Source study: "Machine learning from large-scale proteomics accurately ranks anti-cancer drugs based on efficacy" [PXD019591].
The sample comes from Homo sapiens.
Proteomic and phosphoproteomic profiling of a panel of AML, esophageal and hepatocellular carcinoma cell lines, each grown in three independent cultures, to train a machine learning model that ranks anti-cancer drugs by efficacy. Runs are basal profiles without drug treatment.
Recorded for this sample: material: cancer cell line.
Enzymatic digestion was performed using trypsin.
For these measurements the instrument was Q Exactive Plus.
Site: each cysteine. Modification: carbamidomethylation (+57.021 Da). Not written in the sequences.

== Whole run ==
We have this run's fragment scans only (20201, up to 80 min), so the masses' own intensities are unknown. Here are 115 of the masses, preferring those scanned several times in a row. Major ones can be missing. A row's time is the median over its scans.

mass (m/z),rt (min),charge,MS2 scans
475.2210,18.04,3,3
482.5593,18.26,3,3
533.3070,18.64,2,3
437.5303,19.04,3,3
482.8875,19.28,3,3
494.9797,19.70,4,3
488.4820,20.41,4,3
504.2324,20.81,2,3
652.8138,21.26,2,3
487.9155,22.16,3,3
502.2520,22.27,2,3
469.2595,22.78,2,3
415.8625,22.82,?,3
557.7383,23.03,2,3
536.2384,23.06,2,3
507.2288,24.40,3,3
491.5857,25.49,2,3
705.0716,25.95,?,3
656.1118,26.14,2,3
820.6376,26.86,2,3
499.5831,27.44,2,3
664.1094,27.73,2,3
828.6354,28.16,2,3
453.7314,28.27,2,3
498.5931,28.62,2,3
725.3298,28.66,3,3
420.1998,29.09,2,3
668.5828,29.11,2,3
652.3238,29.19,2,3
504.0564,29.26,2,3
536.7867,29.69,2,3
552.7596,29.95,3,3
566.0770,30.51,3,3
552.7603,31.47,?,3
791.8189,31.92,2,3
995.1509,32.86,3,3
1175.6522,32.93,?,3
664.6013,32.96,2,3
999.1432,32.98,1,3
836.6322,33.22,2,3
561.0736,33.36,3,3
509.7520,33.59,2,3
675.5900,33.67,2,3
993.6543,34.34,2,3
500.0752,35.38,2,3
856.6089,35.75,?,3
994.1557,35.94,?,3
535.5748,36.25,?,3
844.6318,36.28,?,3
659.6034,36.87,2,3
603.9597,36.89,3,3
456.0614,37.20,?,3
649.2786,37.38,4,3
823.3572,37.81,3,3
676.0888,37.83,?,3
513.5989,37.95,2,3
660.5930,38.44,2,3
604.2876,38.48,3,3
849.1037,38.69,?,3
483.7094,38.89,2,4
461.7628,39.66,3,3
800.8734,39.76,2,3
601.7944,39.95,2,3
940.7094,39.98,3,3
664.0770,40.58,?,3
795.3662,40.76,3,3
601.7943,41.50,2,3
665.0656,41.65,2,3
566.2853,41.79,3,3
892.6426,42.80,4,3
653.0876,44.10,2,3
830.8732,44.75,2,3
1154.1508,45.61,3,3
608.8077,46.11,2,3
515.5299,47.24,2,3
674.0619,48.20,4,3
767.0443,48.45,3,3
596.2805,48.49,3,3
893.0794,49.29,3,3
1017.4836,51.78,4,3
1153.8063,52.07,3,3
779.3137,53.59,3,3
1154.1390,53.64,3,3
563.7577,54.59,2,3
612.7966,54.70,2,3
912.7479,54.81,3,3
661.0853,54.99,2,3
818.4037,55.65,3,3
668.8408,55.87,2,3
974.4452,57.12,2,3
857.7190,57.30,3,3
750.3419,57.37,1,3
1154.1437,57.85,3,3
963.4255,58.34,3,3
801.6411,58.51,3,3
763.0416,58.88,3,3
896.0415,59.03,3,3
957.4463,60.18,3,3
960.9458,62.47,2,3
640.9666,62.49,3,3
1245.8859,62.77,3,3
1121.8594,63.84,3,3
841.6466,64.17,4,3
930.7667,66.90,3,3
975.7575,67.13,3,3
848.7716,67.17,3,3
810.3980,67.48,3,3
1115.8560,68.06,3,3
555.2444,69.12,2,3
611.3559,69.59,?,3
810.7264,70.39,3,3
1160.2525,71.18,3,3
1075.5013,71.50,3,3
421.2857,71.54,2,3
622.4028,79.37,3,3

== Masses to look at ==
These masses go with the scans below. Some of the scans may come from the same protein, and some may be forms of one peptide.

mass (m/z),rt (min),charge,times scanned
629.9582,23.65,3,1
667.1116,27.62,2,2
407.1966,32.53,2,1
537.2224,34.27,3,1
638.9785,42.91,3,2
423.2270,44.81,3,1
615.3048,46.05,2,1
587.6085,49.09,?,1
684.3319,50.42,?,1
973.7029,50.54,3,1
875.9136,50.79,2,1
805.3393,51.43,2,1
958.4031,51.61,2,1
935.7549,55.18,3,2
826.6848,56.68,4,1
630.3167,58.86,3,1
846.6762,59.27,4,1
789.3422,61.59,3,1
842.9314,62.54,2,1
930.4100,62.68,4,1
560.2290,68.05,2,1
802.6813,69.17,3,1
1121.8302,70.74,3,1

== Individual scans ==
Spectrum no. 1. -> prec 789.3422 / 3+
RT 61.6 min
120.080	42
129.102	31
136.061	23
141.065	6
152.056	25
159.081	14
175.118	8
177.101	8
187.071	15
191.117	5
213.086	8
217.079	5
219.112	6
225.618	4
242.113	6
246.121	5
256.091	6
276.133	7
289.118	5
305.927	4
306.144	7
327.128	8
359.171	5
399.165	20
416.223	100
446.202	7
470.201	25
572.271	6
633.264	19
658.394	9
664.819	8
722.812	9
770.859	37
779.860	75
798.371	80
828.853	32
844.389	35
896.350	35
Proposed peptide: ADTGFAFPDWAYKPESS(+79.97)PGSR 0.70; else ADTGFAFPDWAYKPES(+79.97)SPGSR 0.15
These differ only in where the modification sits.
Source protein: ETS domain-containing transcription factor ERF (ERF, P50548)
Annotated peaks under the best match: 120.08 (imm. F); 175.12 (y1); 187.07 (b2); 191.12 (internal FA-CO); 213.09 (internal PD); 217.08 (internal DT); 219.11 (internal FA); 242.11 (internal PGS); 276.13 (internal GFA); 306.14 (internal TGF); 327.13 (b4-H2O); 399.17 (internal PDW); 416.22 (y4); 470.20 (internal PDWA); 572.27 (y6-H3PO4); 633.26 (internal PDWAY); 722.81 (y12(2+)); 779.86 (y14-H3PO4(2+)); 798.37 (y8-H3PO4); 828.85 (y14(2+)); 896.35 (y8)

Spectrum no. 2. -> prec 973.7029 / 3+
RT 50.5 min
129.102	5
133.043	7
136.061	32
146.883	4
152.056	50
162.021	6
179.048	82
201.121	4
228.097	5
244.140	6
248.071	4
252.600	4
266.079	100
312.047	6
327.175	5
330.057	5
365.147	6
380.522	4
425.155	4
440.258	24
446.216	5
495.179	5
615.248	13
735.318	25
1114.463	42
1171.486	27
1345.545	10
Proposed peptide: SRT(+79.97)LS(+79.97)QSS(+79.97)ESGTLSSGPPGHTMEVSC 0.25; else SRT(+79.97)LS(+79.97)QS(+79.97)SESGTLSSGPPGHTMEVSC 0.20; else SRT(+79.97)LS(+79.97)QSSES(+79.97)GTLSSGPPGHTMEVSC 0.15; else S(+79.97)RTLS(+79.97)QS(+79.97)SESGTLSSGPPGHTMEVSC 0.10
These differ only in where the modification sits.
Source protein: Protein NDRG2 (NDRG2, Q9UN36), if the peptide is right
Annotated peaks under the best match: 133.04 (imm. C(cam)); 179.05 (y1); 201.12 (internal LS); 244.14 (b2); 248.07 (y2-H2O); 266.08 (y2); 327.18 (b3-H3PO4); 365.15 (y3); 425.16 (b3); 440.26 (b4-H3PO4); 495.18 (b8-H3PO4(2+)); 735.32 (b6-H3PO4); 1114.46 (y10); 1171.49 (y11); 1345.55 (y13)

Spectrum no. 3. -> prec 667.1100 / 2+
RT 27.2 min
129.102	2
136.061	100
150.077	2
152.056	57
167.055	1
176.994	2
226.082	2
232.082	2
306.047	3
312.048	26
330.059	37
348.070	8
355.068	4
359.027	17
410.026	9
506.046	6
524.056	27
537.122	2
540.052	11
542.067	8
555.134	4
Proposed peptide: none found

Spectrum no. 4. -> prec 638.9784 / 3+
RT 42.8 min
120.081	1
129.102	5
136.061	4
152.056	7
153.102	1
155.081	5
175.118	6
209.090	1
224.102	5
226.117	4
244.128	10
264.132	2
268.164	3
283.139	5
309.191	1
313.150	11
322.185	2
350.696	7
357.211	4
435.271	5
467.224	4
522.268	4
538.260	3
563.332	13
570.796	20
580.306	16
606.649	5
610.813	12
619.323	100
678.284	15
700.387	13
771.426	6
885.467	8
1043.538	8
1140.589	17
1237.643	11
Proposed peptide: KDS(+79.97)PGIPPSANAHQLFR 0.99
Source protein: Ribosomal protein S6 kinase alpha-3 (RPS6KA3, P51812)
Annotated peaks: 120.08 (imm. F); 155.08 (internal PG); 175.12 (y1); 226.12 (b2-H2O); 244.13 (b2); 268.16 (internal PGI); 313.15 (b3-H3PO4); 322.19 (y2); 350.70 (y5(2+)); 435.27 (y3); 467.22 (b5-H3PO4); 522.27 (y9(2+)); 538.26 (internal PPSANA); 563.33 (y4); 570.80 (y10(2+)); 580.31 (b6-H3PO4); 610.81 (y11-NH3(2+)); 619.32 (y11(2+)); 678.28 (b6); 700.39 (y5); 771.43 (y6); 885.47 (y7); 1043.54 (y9); 1140.59 (y10); 1237.64 (y11)

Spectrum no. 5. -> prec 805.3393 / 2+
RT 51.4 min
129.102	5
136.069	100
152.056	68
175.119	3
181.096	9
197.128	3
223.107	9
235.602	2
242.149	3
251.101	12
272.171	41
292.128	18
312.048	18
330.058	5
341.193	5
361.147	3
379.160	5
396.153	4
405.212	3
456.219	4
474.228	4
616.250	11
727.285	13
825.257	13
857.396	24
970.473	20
Proposed peptide: YSYQLLQCDS(+79.97)PR 0.99
Source protein: Histone-lysine N-methyltransferase SETD5 (SETD5, Q9C0A6)
Annotated peaks: 175.12 (y1); 223.11 (a2); 251.10 (b2); 272.17 (y2); 341.19 (y3-H3PO4); 379.16 (internal SYQ); 396.15 (b3-H2O); 405.21 (internal YQL); 456.22 (y4-H3PO4); 616.25 (y5-H3PO4); 825.26 (y6-NH3); 857.40 (y7-H3PO4); 970.47 (y8-H3PO4)

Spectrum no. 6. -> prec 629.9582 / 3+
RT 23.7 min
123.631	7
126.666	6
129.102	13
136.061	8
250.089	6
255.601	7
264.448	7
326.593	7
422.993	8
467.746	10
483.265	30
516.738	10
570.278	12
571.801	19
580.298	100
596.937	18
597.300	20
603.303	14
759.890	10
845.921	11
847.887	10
Proposed peptide: unassigned

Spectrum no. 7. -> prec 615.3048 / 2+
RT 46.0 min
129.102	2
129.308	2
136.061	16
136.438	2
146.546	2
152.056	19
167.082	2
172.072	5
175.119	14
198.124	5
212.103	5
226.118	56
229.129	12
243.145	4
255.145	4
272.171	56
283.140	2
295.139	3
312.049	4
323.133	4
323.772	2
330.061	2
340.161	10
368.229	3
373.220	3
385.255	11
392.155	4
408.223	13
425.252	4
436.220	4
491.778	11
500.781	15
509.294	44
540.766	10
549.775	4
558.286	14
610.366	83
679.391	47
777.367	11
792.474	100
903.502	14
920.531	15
Proposed peptide: GGPQLS(+79.97)PQLPR 0.99
Source protein: Nck-associated protein 5-like (NCKAP5L, Q9HCH0)
Annotated peaks: 175.12 (y1); 198.12 (internal PQ-CO); 212.10 (b3); 226.12 (internal PQ); 255.15 (y2-NH3); 272.17 (y2); 283.14 (internal GPQ); 323.13 (b4-NH3); 340.16 (b4); 368.23 (y3-NH3); 385.26 (y3); 436.22 (b5-NH3); 509.29 (y9-H3PO4(2+)); 549.78 (y9-NH3(2+)); 558.29 (y9(2+)); 610.37 (y5); 679.39 (y6-H3PO4); 777.37 (y6); 792.47 (y7-H3PO4); 920.53 (y8-H3PO4)

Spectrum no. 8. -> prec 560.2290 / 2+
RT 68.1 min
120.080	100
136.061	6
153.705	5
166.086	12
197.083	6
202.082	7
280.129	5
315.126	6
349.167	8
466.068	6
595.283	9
Proposed peptide: SNIS(+79.97)PNFNF 0.98
Source protein: Dual specificity protein phosphatase 9 (DUSP9, Q99956) (or a close relative)
Annotated peaks: 120.08 (imm. F); 166.09 (y1); 202.08 (b2); 280.13 (y2); 595.28 (b6-H3PO4)

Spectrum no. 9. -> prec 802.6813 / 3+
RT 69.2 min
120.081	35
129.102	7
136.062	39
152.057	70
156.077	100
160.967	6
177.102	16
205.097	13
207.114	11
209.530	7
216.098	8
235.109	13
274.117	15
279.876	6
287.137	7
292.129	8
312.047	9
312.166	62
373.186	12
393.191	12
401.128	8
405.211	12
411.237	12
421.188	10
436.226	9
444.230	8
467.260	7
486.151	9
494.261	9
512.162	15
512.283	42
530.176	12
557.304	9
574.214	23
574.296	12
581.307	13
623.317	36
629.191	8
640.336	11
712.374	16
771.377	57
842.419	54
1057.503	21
Proposed peptide: GFSFVAITS(+79.97)DDESQAMQTVGVH 0.45; else GFSFVAIT(+79.97)SDDESQAMQTVGVH 0.30; else GFS(+79.97)FVAITSDDESQAMQTVGVH 0.10
These differ only in where the modification sits.
Source protein: Ribosomal protein S6 kinase alpha-3 (RPS6KA3, P51812)
Annotated peaks under the best match: 120.08 (imm. F); 156.08 (y1); 177.10 (a2); 205.10 (b2); 207.11 (internal FS-CO); 216.10 (internal SQ); 235.11 (internal FS); 274.12 (b3-H2O); 287.14 (internal SQA); 292.13 (b3); 312.17 (y3); 405.21 (internal SFVA); 411.24 (y4); 421.19 (b4-H2O); 512.28 (y5); 623.32 (y6-NH3); 640.34 (y6); 771.38 (y7); 842.42 (y8); 1057.50 (y10)

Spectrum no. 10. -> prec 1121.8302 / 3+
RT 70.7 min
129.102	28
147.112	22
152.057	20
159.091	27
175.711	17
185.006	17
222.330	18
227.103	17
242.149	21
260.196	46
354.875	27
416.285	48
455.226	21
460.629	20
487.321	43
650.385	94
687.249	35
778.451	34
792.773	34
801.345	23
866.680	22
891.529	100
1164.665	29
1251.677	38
Proposed peptide: LGAT(+79.97)PETDEDLAWDSDNDSSSSVLQYAGVLK 0.45; else LGATPETDEDLAWDS(+79.97)DNDSSSSVLQYAGVLK 0.20; else LGATPET(+79.97)DEDLAWDSDNDSSSSVLQYAGVLK 0.10; else LGATPETDEDLAWDSDNDS(+79.97)SSSVLQYAGVLK 0.05
These differ only in where the modification sits.
Source protein: Uncharacterized protein C19orf47 (C19orf47, Q8N9M1)
Annotated peaks under the best match: 129.10 (y1-H2O); 147.11 (y1); 159.09 (imm. W); 227.10 (internal PE); 242.15 (b3); 260.20 (y2); 416.29 (y4); 487.32 (y5); 650.39 (y6); 687.25 (internal PETDED); 778.45 (y7); 891.53 (y8); 1164.67 (y11); 1251.68 (y12)

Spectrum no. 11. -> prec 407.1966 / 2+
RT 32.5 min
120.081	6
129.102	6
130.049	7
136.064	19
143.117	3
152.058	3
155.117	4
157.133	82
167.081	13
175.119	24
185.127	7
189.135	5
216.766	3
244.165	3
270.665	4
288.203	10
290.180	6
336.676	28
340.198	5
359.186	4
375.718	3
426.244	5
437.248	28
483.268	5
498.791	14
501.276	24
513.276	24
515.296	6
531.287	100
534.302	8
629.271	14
Proposed peptide: ALS(+79.97)SSLR 0.70; else ALSS(+79.97)SLR 0.15; else ALSSS(+79.97)LR 0.15
These differ only in where the modification sits.
Source protein: IQ motif and SEC7 domain-containing protein 1 (IQSEC1, Q6DN90) (or a close relative)
Annotated peaks under the best match: 157.13 (a2); 175.12 (y1); 185.13 (b2); 288.20 (y2); 531.29 (y5-H3PO4); 629.27 (y5)

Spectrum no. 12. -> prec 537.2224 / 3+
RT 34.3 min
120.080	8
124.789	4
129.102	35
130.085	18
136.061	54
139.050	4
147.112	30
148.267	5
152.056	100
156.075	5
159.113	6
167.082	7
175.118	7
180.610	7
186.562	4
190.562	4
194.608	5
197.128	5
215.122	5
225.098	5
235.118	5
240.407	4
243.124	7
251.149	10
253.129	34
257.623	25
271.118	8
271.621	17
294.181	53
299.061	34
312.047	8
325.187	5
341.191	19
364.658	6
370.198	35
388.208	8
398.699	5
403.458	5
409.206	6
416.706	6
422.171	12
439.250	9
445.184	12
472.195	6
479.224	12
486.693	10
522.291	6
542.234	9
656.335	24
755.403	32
Proposed peptide: HIHS(+79.97)SSDDEIDFK 0.40; else HIHSSS(+79.97)DDEIDFK 0.40; else HIHSS(+79.97)SDDEIDFK 0.15
These differ only in where the modification sits.
Source protein: Serine/threonine-protein phosphatase 6 regulatory subunit 3 (PPP6R3, Q5H9R7)
Annotated peaks under the best match: 120.08 (imm. F); 129.10 (y1-H2O); 130.09 (y1-NH3); 147.11 (y1); 194.61 (b3(2+)); 251.15 (b2); 294.18 (y2); 370.20 (b3-H2O); 388.21 (b3); 409.21 (y3); 522.29 (y4)

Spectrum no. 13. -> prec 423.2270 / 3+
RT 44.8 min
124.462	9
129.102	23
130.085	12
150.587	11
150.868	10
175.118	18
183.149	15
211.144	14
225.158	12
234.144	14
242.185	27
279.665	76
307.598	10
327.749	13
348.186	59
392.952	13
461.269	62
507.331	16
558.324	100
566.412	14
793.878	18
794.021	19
Proposed peptide: KLSLTS(+79.97)PLNSK 0.45; else KLS(+79.97)LTSPLNSK 0.35; else KLSLT(+79.97)SPLNSK 0.20
These differ only in where the modification sits.
Source protein: Ras-specific guanine nucleotide-releasing factor 2 (RASGRF2, O14827)
Annotated peaks under the best match: 129.10 (y1-H2O); 130.09 (y1-NH3); 183.15 (internal PL-CO); 211.14 (internal PL); 225.16 (b2-NH3); 234.14 (y2); 242.19 (b2); 279.67 (y5(2+)); 348.19 (y3); 461.27 (y4); 558.32 (y5)

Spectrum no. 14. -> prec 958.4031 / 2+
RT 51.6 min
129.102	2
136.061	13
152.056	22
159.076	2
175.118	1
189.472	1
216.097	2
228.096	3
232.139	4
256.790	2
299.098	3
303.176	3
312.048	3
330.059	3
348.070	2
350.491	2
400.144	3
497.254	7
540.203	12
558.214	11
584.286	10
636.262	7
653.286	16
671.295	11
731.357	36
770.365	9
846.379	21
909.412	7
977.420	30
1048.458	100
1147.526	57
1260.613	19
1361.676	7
Proposed peptide: SAS(+79.97)DNTLVAMDFSGHAGR 0.90; else S(+79.97)ASDNTLVAMDFSGHAGR 0.05
These differ only in where the modification sits.
Source protein: Growth factor receptor-bound protein 7 (GRB7, Q14451)
Annotated peaks under the best match: 159.08 (b2); 175.12 (y1); 216.10 (internal NT); 228.10 (b3-H3PO4); 232.14 (y2); 303.18 (y3); 497.25 (y5); 558.21 (b6-H3PO4); 584.29 (y6); 671.30 (b7-H3PO4); 731.36 (y7); 770.37 (b8-H3PO4); 846.38 (y8); 909.41 (precursor-H3PO4(2+)); 977.42 (y9); 1048.46 (y10); 1147.53 (y11); 1260.61 (y12)

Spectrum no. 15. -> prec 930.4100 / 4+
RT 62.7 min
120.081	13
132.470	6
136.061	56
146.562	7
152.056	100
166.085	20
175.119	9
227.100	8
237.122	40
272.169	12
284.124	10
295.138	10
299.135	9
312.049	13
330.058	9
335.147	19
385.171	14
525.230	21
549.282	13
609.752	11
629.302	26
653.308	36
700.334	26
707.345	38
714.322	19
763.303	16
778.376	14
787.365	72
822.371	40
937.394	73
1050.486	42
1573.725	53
Proposed peptide: LAS(+79.97)PS(+79.97)GSTSSGLEVVAPEGTSAPGGGPGTLDDSATICR 0.20; else LAS(+79.97)PSGS(+79.97)TSSGLEVVAPEGTSAPGGGPGTLDDSATICR 0.20; else LAS(+79.97)PSGST(+79.97)SSGLEVVAPEGTSAPGGGPGTLDDSATICR 0.10; else LASPS(+79.97)GS(+79.97)TSSGLEVVAPEGTSAPGGGPGTLDDSATICR 0.05
These differ only in where the modification sits.
Source protein: Transcription intermediary factor 1-beta (TRIM28, Q13263), if the peptide is right
Annotated peaks under the best match: 175.12 (y1); 227.10 (internal PE); 284.12 (internal PEG); 335.15 (y2); 385.17 (internal PEGT); 549.28 (y4); 653.31 (y12(2+)); 707.35 (y6); 763.30 (b8-H3PO4); 778.38 (y16-H2O(2+)); 787.37 (y16(2+)); 822.37 (y7); 937.39 (y8); 1050.49 (y9); 1573.73 (y16)

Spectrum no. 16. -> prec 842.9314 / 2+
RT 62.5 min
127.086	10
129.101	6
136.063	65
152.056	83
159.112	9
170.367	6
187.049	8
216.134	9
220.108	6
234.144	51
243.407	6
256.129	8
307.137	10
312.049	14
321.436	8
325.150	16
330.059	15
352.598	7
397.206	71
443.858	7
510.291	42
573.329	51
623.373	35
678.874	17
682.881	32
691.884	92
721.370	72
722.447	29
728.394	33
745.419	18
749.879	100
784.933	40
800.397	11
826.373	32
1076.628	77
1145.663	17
Proposed peptide: SVGPTS(+79.97)PSAVVLLYSK 0.98
Source protein: Dihydroxyacetone phosphate acyltransferase (GNPAT, O15228)
Annotated peaks: 129.10 (y1-H2O); 159.11 (a2); 216.13 (a3); 234.14 (y2); 256.13 (internal GPT); 397.21 (y3); 510.29 (y4); 573.33 (y11-H3PO4(2+)); 623.37 (y5); 721.37 (y13(2+)); 722.45 (y6); 749.88 (y14(2+)); 1076.63 (y10); 1145.66 (y11-H3PO4)

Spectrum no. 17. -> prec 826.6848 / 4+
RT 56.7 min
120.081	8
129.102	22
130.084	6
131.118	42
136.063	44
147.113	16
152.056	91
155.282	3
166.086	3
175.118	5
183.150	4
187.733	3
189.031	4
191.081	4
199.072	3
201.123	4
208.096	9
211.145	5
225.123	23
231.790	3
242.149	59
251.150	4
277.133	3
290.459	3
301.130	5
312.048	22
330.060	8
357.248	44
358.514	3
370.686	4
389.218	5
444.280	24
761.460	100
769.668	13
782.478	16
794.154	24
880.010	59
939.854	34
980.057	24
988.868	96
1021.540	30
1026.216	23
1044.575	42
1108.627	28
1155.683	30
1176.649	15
Proposed peptide: IQFTSLYHKEEAPAS(+79.97)PLRPLYPQISPLK 0.90
Source protein: Forkhead box protein K1 (FOXK1, P85037)
Annotated peaks: 120.08 (imm. F); 129.10 (y1-H2O); 130.08 (y1-NH3); 147.11 (y1); 183.15 (internal PL-CO); 201.12 (internal SL); 211.15 (internal PL); 225.12 (b2-NH3); 242.15 (b2); 301.13 (internal YH); 357.25 (y3); 389.22 (b3); 444.28 (y4); 761.46 (y13(2+)); 782.48 (y7); 880.01 (y16-H3PO4(2+)); 980.06 (y18-H3PO4(2+)); 1021.54 (y26(3+)); 1044.58 (y19-H3PO4(2+)); 1108.63 (y20-H3PO4(2+)); 1155.68 (y10)

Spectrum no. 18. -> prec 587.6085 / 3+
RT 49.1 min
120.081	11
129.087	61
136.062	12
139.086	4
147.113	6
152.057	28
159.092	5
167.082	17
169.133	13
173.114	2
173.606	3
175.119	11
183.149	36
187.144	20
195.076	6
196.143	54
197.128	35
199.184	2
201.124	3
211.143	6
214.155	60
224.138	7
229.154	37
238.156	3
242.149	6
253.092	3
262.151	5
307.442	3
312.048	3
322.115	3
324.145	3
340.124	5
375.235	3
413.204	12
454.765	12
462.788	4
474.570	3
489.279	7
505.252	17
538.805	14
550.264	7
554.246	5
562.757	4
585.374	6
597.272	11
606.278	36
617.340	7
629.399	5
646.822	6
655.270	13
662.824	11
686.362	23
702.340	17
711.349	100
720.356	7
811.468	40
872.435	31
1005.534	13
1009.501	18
Proposed peptide: QIPISDHWS(+79.97)QNLSR 0.99
Source protein: Dual specificity protein phosphatase 9 (DUSP9, Q99956)
Annotated peaks: 159.09 (imm. W); 175.12 (y1); 183.15 (internal IP-CO); 201.12 (internal IS); 211.14 (internal IP); 214.16 (a2); 224.14 (b2-H2O); 242.15 (b2); 253.09 (internal DH); 262.15 (y2); 322.12 (internal SDH-H2O); 324.15 (internal HW); 340.12 (internal SDH); 375.24 (y3); 413.20 (internal PISD); 489.28 (y4); 505.25 (y8-H3PO4(2+)); 550.26 (internal PISDH); 554.25 (y8(2+)); 606.28 (y10-H3PO4(2+)); 617.34 (y5); 655.27 (y10(2+)); 662.82 (y11-H3PO4(2+)); 686.36 (y6-H3PO4); 711.35 (y12-H3PO4(2+)); 872.44 (y7-H3PO4); 1009.50 (y8-H3PO4)

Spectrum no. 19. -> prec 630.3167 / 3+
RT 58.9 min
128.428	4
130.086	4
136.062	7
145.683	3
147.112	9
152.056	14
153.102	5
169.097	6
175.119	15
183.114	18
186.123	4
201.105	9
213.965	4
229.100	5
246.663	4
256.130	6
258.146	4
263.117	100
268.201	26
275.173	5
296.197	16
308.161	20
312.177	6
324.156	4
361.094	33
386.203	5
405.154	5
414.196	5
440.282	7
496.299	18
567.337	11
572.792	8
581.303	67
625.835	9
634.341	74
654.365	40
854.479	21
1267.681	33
Proposed peptide: LS(+79.97)LPMPASGTSLSAAIHR 0.99
Source protein: Growth factor receptor-bound protein 7 (GRB7, Q14451)
Annotated peaks: 169.10 (internal PA); 175.12 (y1); 183.11 (b2-H3PO4); 201.11 (internal PM-CO); 229.10 (internal PM); 256.13 (internal PAS); 296.20 (b3-H3PO4); 312.18 (y2); 414.20 (internal PASGT); 496.30 (y4); 567.34 (y5); 625.84 (y13-NH3(2+)); 634.34 (y13(2+)); 654.37 (y6); 854.48 (y8); 1267.68 (y13)

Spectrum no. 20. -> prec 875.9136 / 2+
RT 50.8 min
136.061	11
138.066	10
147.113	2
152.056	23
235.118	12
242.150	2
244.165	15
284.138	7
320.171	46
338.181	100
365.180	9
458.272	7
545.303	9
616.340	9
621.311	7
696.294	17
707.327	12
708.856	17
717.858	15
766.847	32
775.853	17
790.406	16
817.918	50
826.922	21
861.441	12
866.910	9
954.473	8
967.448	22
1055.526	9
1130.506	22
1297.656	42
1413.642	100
Proposed peptide: SLHPWYGITPTSS(+79.97)PK 0.60; else SLHPWYGITPTS(+79.97)SPK 0.25; else SLHPWYGITPT(+79.97)SSPK 0.15
These differ only in where the modification sits.
Source protein: MICAL-like protein 1 (MICALL1, Q8N3F8)
Annotated peaks under the best match: 147.11 (y1); 235.12 (internal HP); 244.17 (y2); 284.14 (internal PW); 320.17 (b3-H2O); 338.18 (b3); 621.31 (b5); 696.29 (y6); 707.33 (y12(2+)); 766.85 (y13-H2O(2+)); 775.85 (y13(2+)); 826.92 (precursor-H3PO4(2+)); 866.91 (precursor-H2O(2+)); 954.47 (b8); 967.45 (y9); 1055.53 (b9); 1130.51 (y10); 1413.64 (y12)

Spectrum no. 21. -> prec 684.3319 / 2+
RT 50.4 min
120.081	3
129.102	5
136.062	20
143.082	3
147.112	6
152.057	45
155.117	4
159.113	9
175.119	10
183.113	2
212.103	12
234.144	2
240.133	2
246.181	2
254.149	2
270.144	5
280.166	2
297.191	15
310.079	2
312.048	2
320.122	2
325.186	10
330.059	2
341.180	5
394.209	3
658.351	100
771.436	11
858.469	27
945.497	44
Proposed peptide: AAS(+79.97)LSSIPSGIER 0.99
Source protein: Isoform 8 of Dystonin (DST, Q03001-13)
Annotated peaks: 143.08 (b2); 175.12 (y1); 212.10 (b3-H3PO4); 310.08 (b3); 325.19 (b4-H3PO4); 658.35 (y6); 771.44 (y7); 858.47 (y8); 945.50 (y9)

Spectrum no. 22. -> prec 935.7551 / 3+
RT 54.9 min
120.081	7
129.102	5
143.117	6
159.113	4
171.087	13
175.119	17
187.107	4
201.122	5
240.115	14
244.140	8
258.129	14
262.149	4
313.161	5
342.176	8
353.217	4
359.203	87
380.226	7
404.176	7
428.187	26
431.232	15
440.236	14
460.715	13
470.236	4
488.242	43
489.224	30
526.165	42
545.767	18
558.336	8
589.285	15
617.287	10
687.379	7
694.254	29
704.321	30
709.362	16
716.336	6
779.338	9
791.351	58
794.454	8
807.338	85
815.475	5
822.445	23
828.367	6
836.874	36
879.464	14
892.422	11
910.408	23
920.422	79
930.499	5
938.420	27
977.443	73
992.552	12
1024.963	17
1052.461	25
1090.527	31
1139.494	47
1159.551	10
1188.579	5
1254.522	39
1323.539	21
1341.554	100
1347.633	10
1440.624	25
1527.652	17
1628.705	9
Proposed peptide: RSS(+79.97)DPALIGLSTSVSDSNFSSEEPSR 0.75; else RS(+79.97)SDPALIGLSTSVSDSNFSSEEPSR 0.25
These differ only in where the modification sits.
Source protein: Partitioning defective 3 homolog (PARD3, Q8TEW0)
Annotated peaks under the best match: 120.08 (imm. F); 159.11 (internal SV-CO); 175.12 (y1); 187.11 (internal SV); 201.12 (internal LS); 244.14 (b2); 262.15 (y2); 313.16 (b3-H3PO4); 342.18 (y3-NH3); 359.20 (y3); 404.18 (b7(2+)); 428.19 (b4-H3PO4); 440.24 (b9-H3PO4(2+)); 460.72 (b8(2+)); 470.24 (y4-H2O); 488.24 (y4); 489.22 (b9(2+)); 526.17 (b4); 545.77 (b10(2+)); 589.29 (b11(2+)); 617.29 (y5); 694.25 (b6); 704.32 (y6); 709.36 (b7-H3PO4); 779.34 (a7); 791.35 (y7); 807.34 (b7); 822.45 (b8-H3PO4); 879.46 (b9-H3PO4); 892.42 (a8); 920.42 (b8); 938.42 (y8); 977.44 (b9); 992.55 (b10-H3PO4); 1052.46 (y9); 1090.53 (b10); 1139.49 (y10); 1159.55 (b11-H2O); 1254.52 (y11); 1323.54 (y12-H2O); 1341.55 (y12); 1347.63 (b13-H2O); 1440.62 (y13); 1527.65 (y14); 1628.71 (y15)

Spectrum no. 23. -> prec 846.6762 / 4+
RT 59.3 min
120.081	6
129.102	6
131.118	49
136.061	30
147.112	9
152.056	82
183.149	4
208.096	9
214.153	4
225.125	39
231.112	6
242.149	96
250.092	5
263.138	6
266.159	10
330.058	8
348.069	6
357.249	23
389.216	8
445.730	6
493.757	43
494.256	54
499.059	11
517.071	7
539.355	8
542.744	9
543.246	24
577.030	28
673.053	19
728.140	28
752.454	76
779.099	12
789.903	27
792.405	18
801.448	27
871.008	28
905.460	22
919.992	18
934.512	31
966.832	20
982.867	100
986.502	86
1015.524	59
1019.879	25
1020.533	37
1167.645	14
Compared with scan 17, this peptide measures about 79.97 Da heavier. Shared peaks include scan 17's b2, b3, y1 and y3. Moved by the same mass, divided by the ion's charge: that scan's y13(2+) to 801.45.
Proposed peptide: IQFTSLYHKEEAPAS(+79.97)PLRPLYPQIS(+79.97)PLK 0.80
Source protein: Forkhead box protein K1 (FOXK1, P85037), if the peptide is right
Annotated peaks: 120.08 (imm. F); 129.10 (y1-H2O); 147.11 (y1); 214.15 (a2); 225.13 (b2-NH3); 242.15 (b2); 357.25 (y3); 389.22 (b3); 539.36 (y5-H3PO4); 752.45 (y13-H3PO4(2+)); 801.45 (y13(2+)); 919.99 (y16-H3PO4(2+))

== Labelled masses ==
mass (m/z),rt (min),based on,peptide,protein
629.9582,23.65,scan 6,no label,-
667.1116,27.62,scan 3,no label,-
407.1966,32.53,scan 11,ALS(+79.97)SSLR (site uncertain),IQSEC1 (or a close relative)
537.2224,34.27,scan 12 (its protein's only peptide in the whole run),HIHS(+79.97)SSDDEIDFK (site uncertain),PPP6R3 (rests on one peptide)
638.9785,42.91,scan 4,KDS(+79.97)PGIPPSANAHQLFR,RPS6KA3
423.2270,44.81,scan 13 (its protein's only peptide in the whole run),KLSLTS(+79.97)PLNSK (site uncertain),RASGRF2 (rests on one peptide)
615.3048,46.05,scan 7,GGPQLS(+79.97)PQLPR,NCKAP5L
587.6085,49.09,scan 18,QIPISDHWS(+79.97)QNLSR,DUSP9
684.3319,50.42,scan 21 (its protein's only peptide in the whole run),AAS(+79.97)LSSIPSGIER,DST (rests on one peptide)
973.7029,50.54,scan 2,SRT(+79.97)LS(+79.97)QSS(+79.97)ESGTLSSGPPGHTMEVSC (only a guess),"NDRG2, if the peptide is right"
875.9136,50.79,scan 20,SLHPWYGITPTSS(+79.97)PK (site uncertain),MICALL1
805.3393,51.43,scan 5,YSYQLLQCDS(+79.97)PR,SETD5
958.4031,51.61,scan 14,SAS(+79.97)DNTLVAMDFSGHAGR (site uncertain),GRB7
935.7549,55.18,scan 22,RSS(+79.97)DPALIGLSTSVSDSNFSSEEPSR (site uncertain),PARD3
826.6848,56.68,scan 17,IQFTSLYHKEEAPAS(+79.97)PLRPLYPQISPLK,FOXK1
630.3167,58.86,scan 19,LS(+79.97)LPMPASGTSLSAAIHR,GRB7
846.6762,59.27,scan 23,IQFTSLYHKEEAPAS(+79.97)PLRPLYPQIS(+79.97)PLK (uncertain),"FOXK1, if the peptide is right"
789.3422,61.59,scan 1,ADTGFAFPDWAYKPESS(+79.97)PGSR (site uncertain),ERF
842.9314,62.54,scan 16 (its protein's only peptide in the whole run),SVGPTS(+79.97)PSAVVLLYSK,GNPAT (rests on one peptide)
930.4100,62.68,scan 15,LAS(+79.97)PS(+79.97)GSTSSGLEVVAPEGTSAPGGGPGTLDDSATICR (only a guess),"TRIM28, if the peptide is right"
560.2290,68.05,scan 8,SNIS(+79.97)PNFNF,DUSP9 (or a close relative)
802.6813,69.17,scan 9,GFSFVAITS(+79.97)DDESQAMQTVGVH (site uncertain),RPS6KA3
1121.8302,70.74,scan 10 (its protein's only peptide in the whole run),LGAT(+79.97)PETDEDLAWDSDNDSSSSVLQYAGVLK (site uncertain),C19orf47 (rests on one peptide)

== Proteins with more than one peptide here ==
- Scans 4 and 9: 2 peptides of Ribosomal protein S6 kinase alpha-3 (RPS6KA3, P51812). These scans cover residues 367-405 of its 740 residues.
- Scans 8 and 18: 2 peptides of Dual specificity protein phosphatase 9 (DUSP9, Q99956). These scans cover residues 254-267 and 325-333 of its 384 residues. 1 of the peptides could also come from a close relative.
- Scans 14 and 19: 2 peptides of Growth factor receptor-bound protein 7 (GRB7, Q14451). These scans cover residues 366-383 and 410-427 of its 532 residues.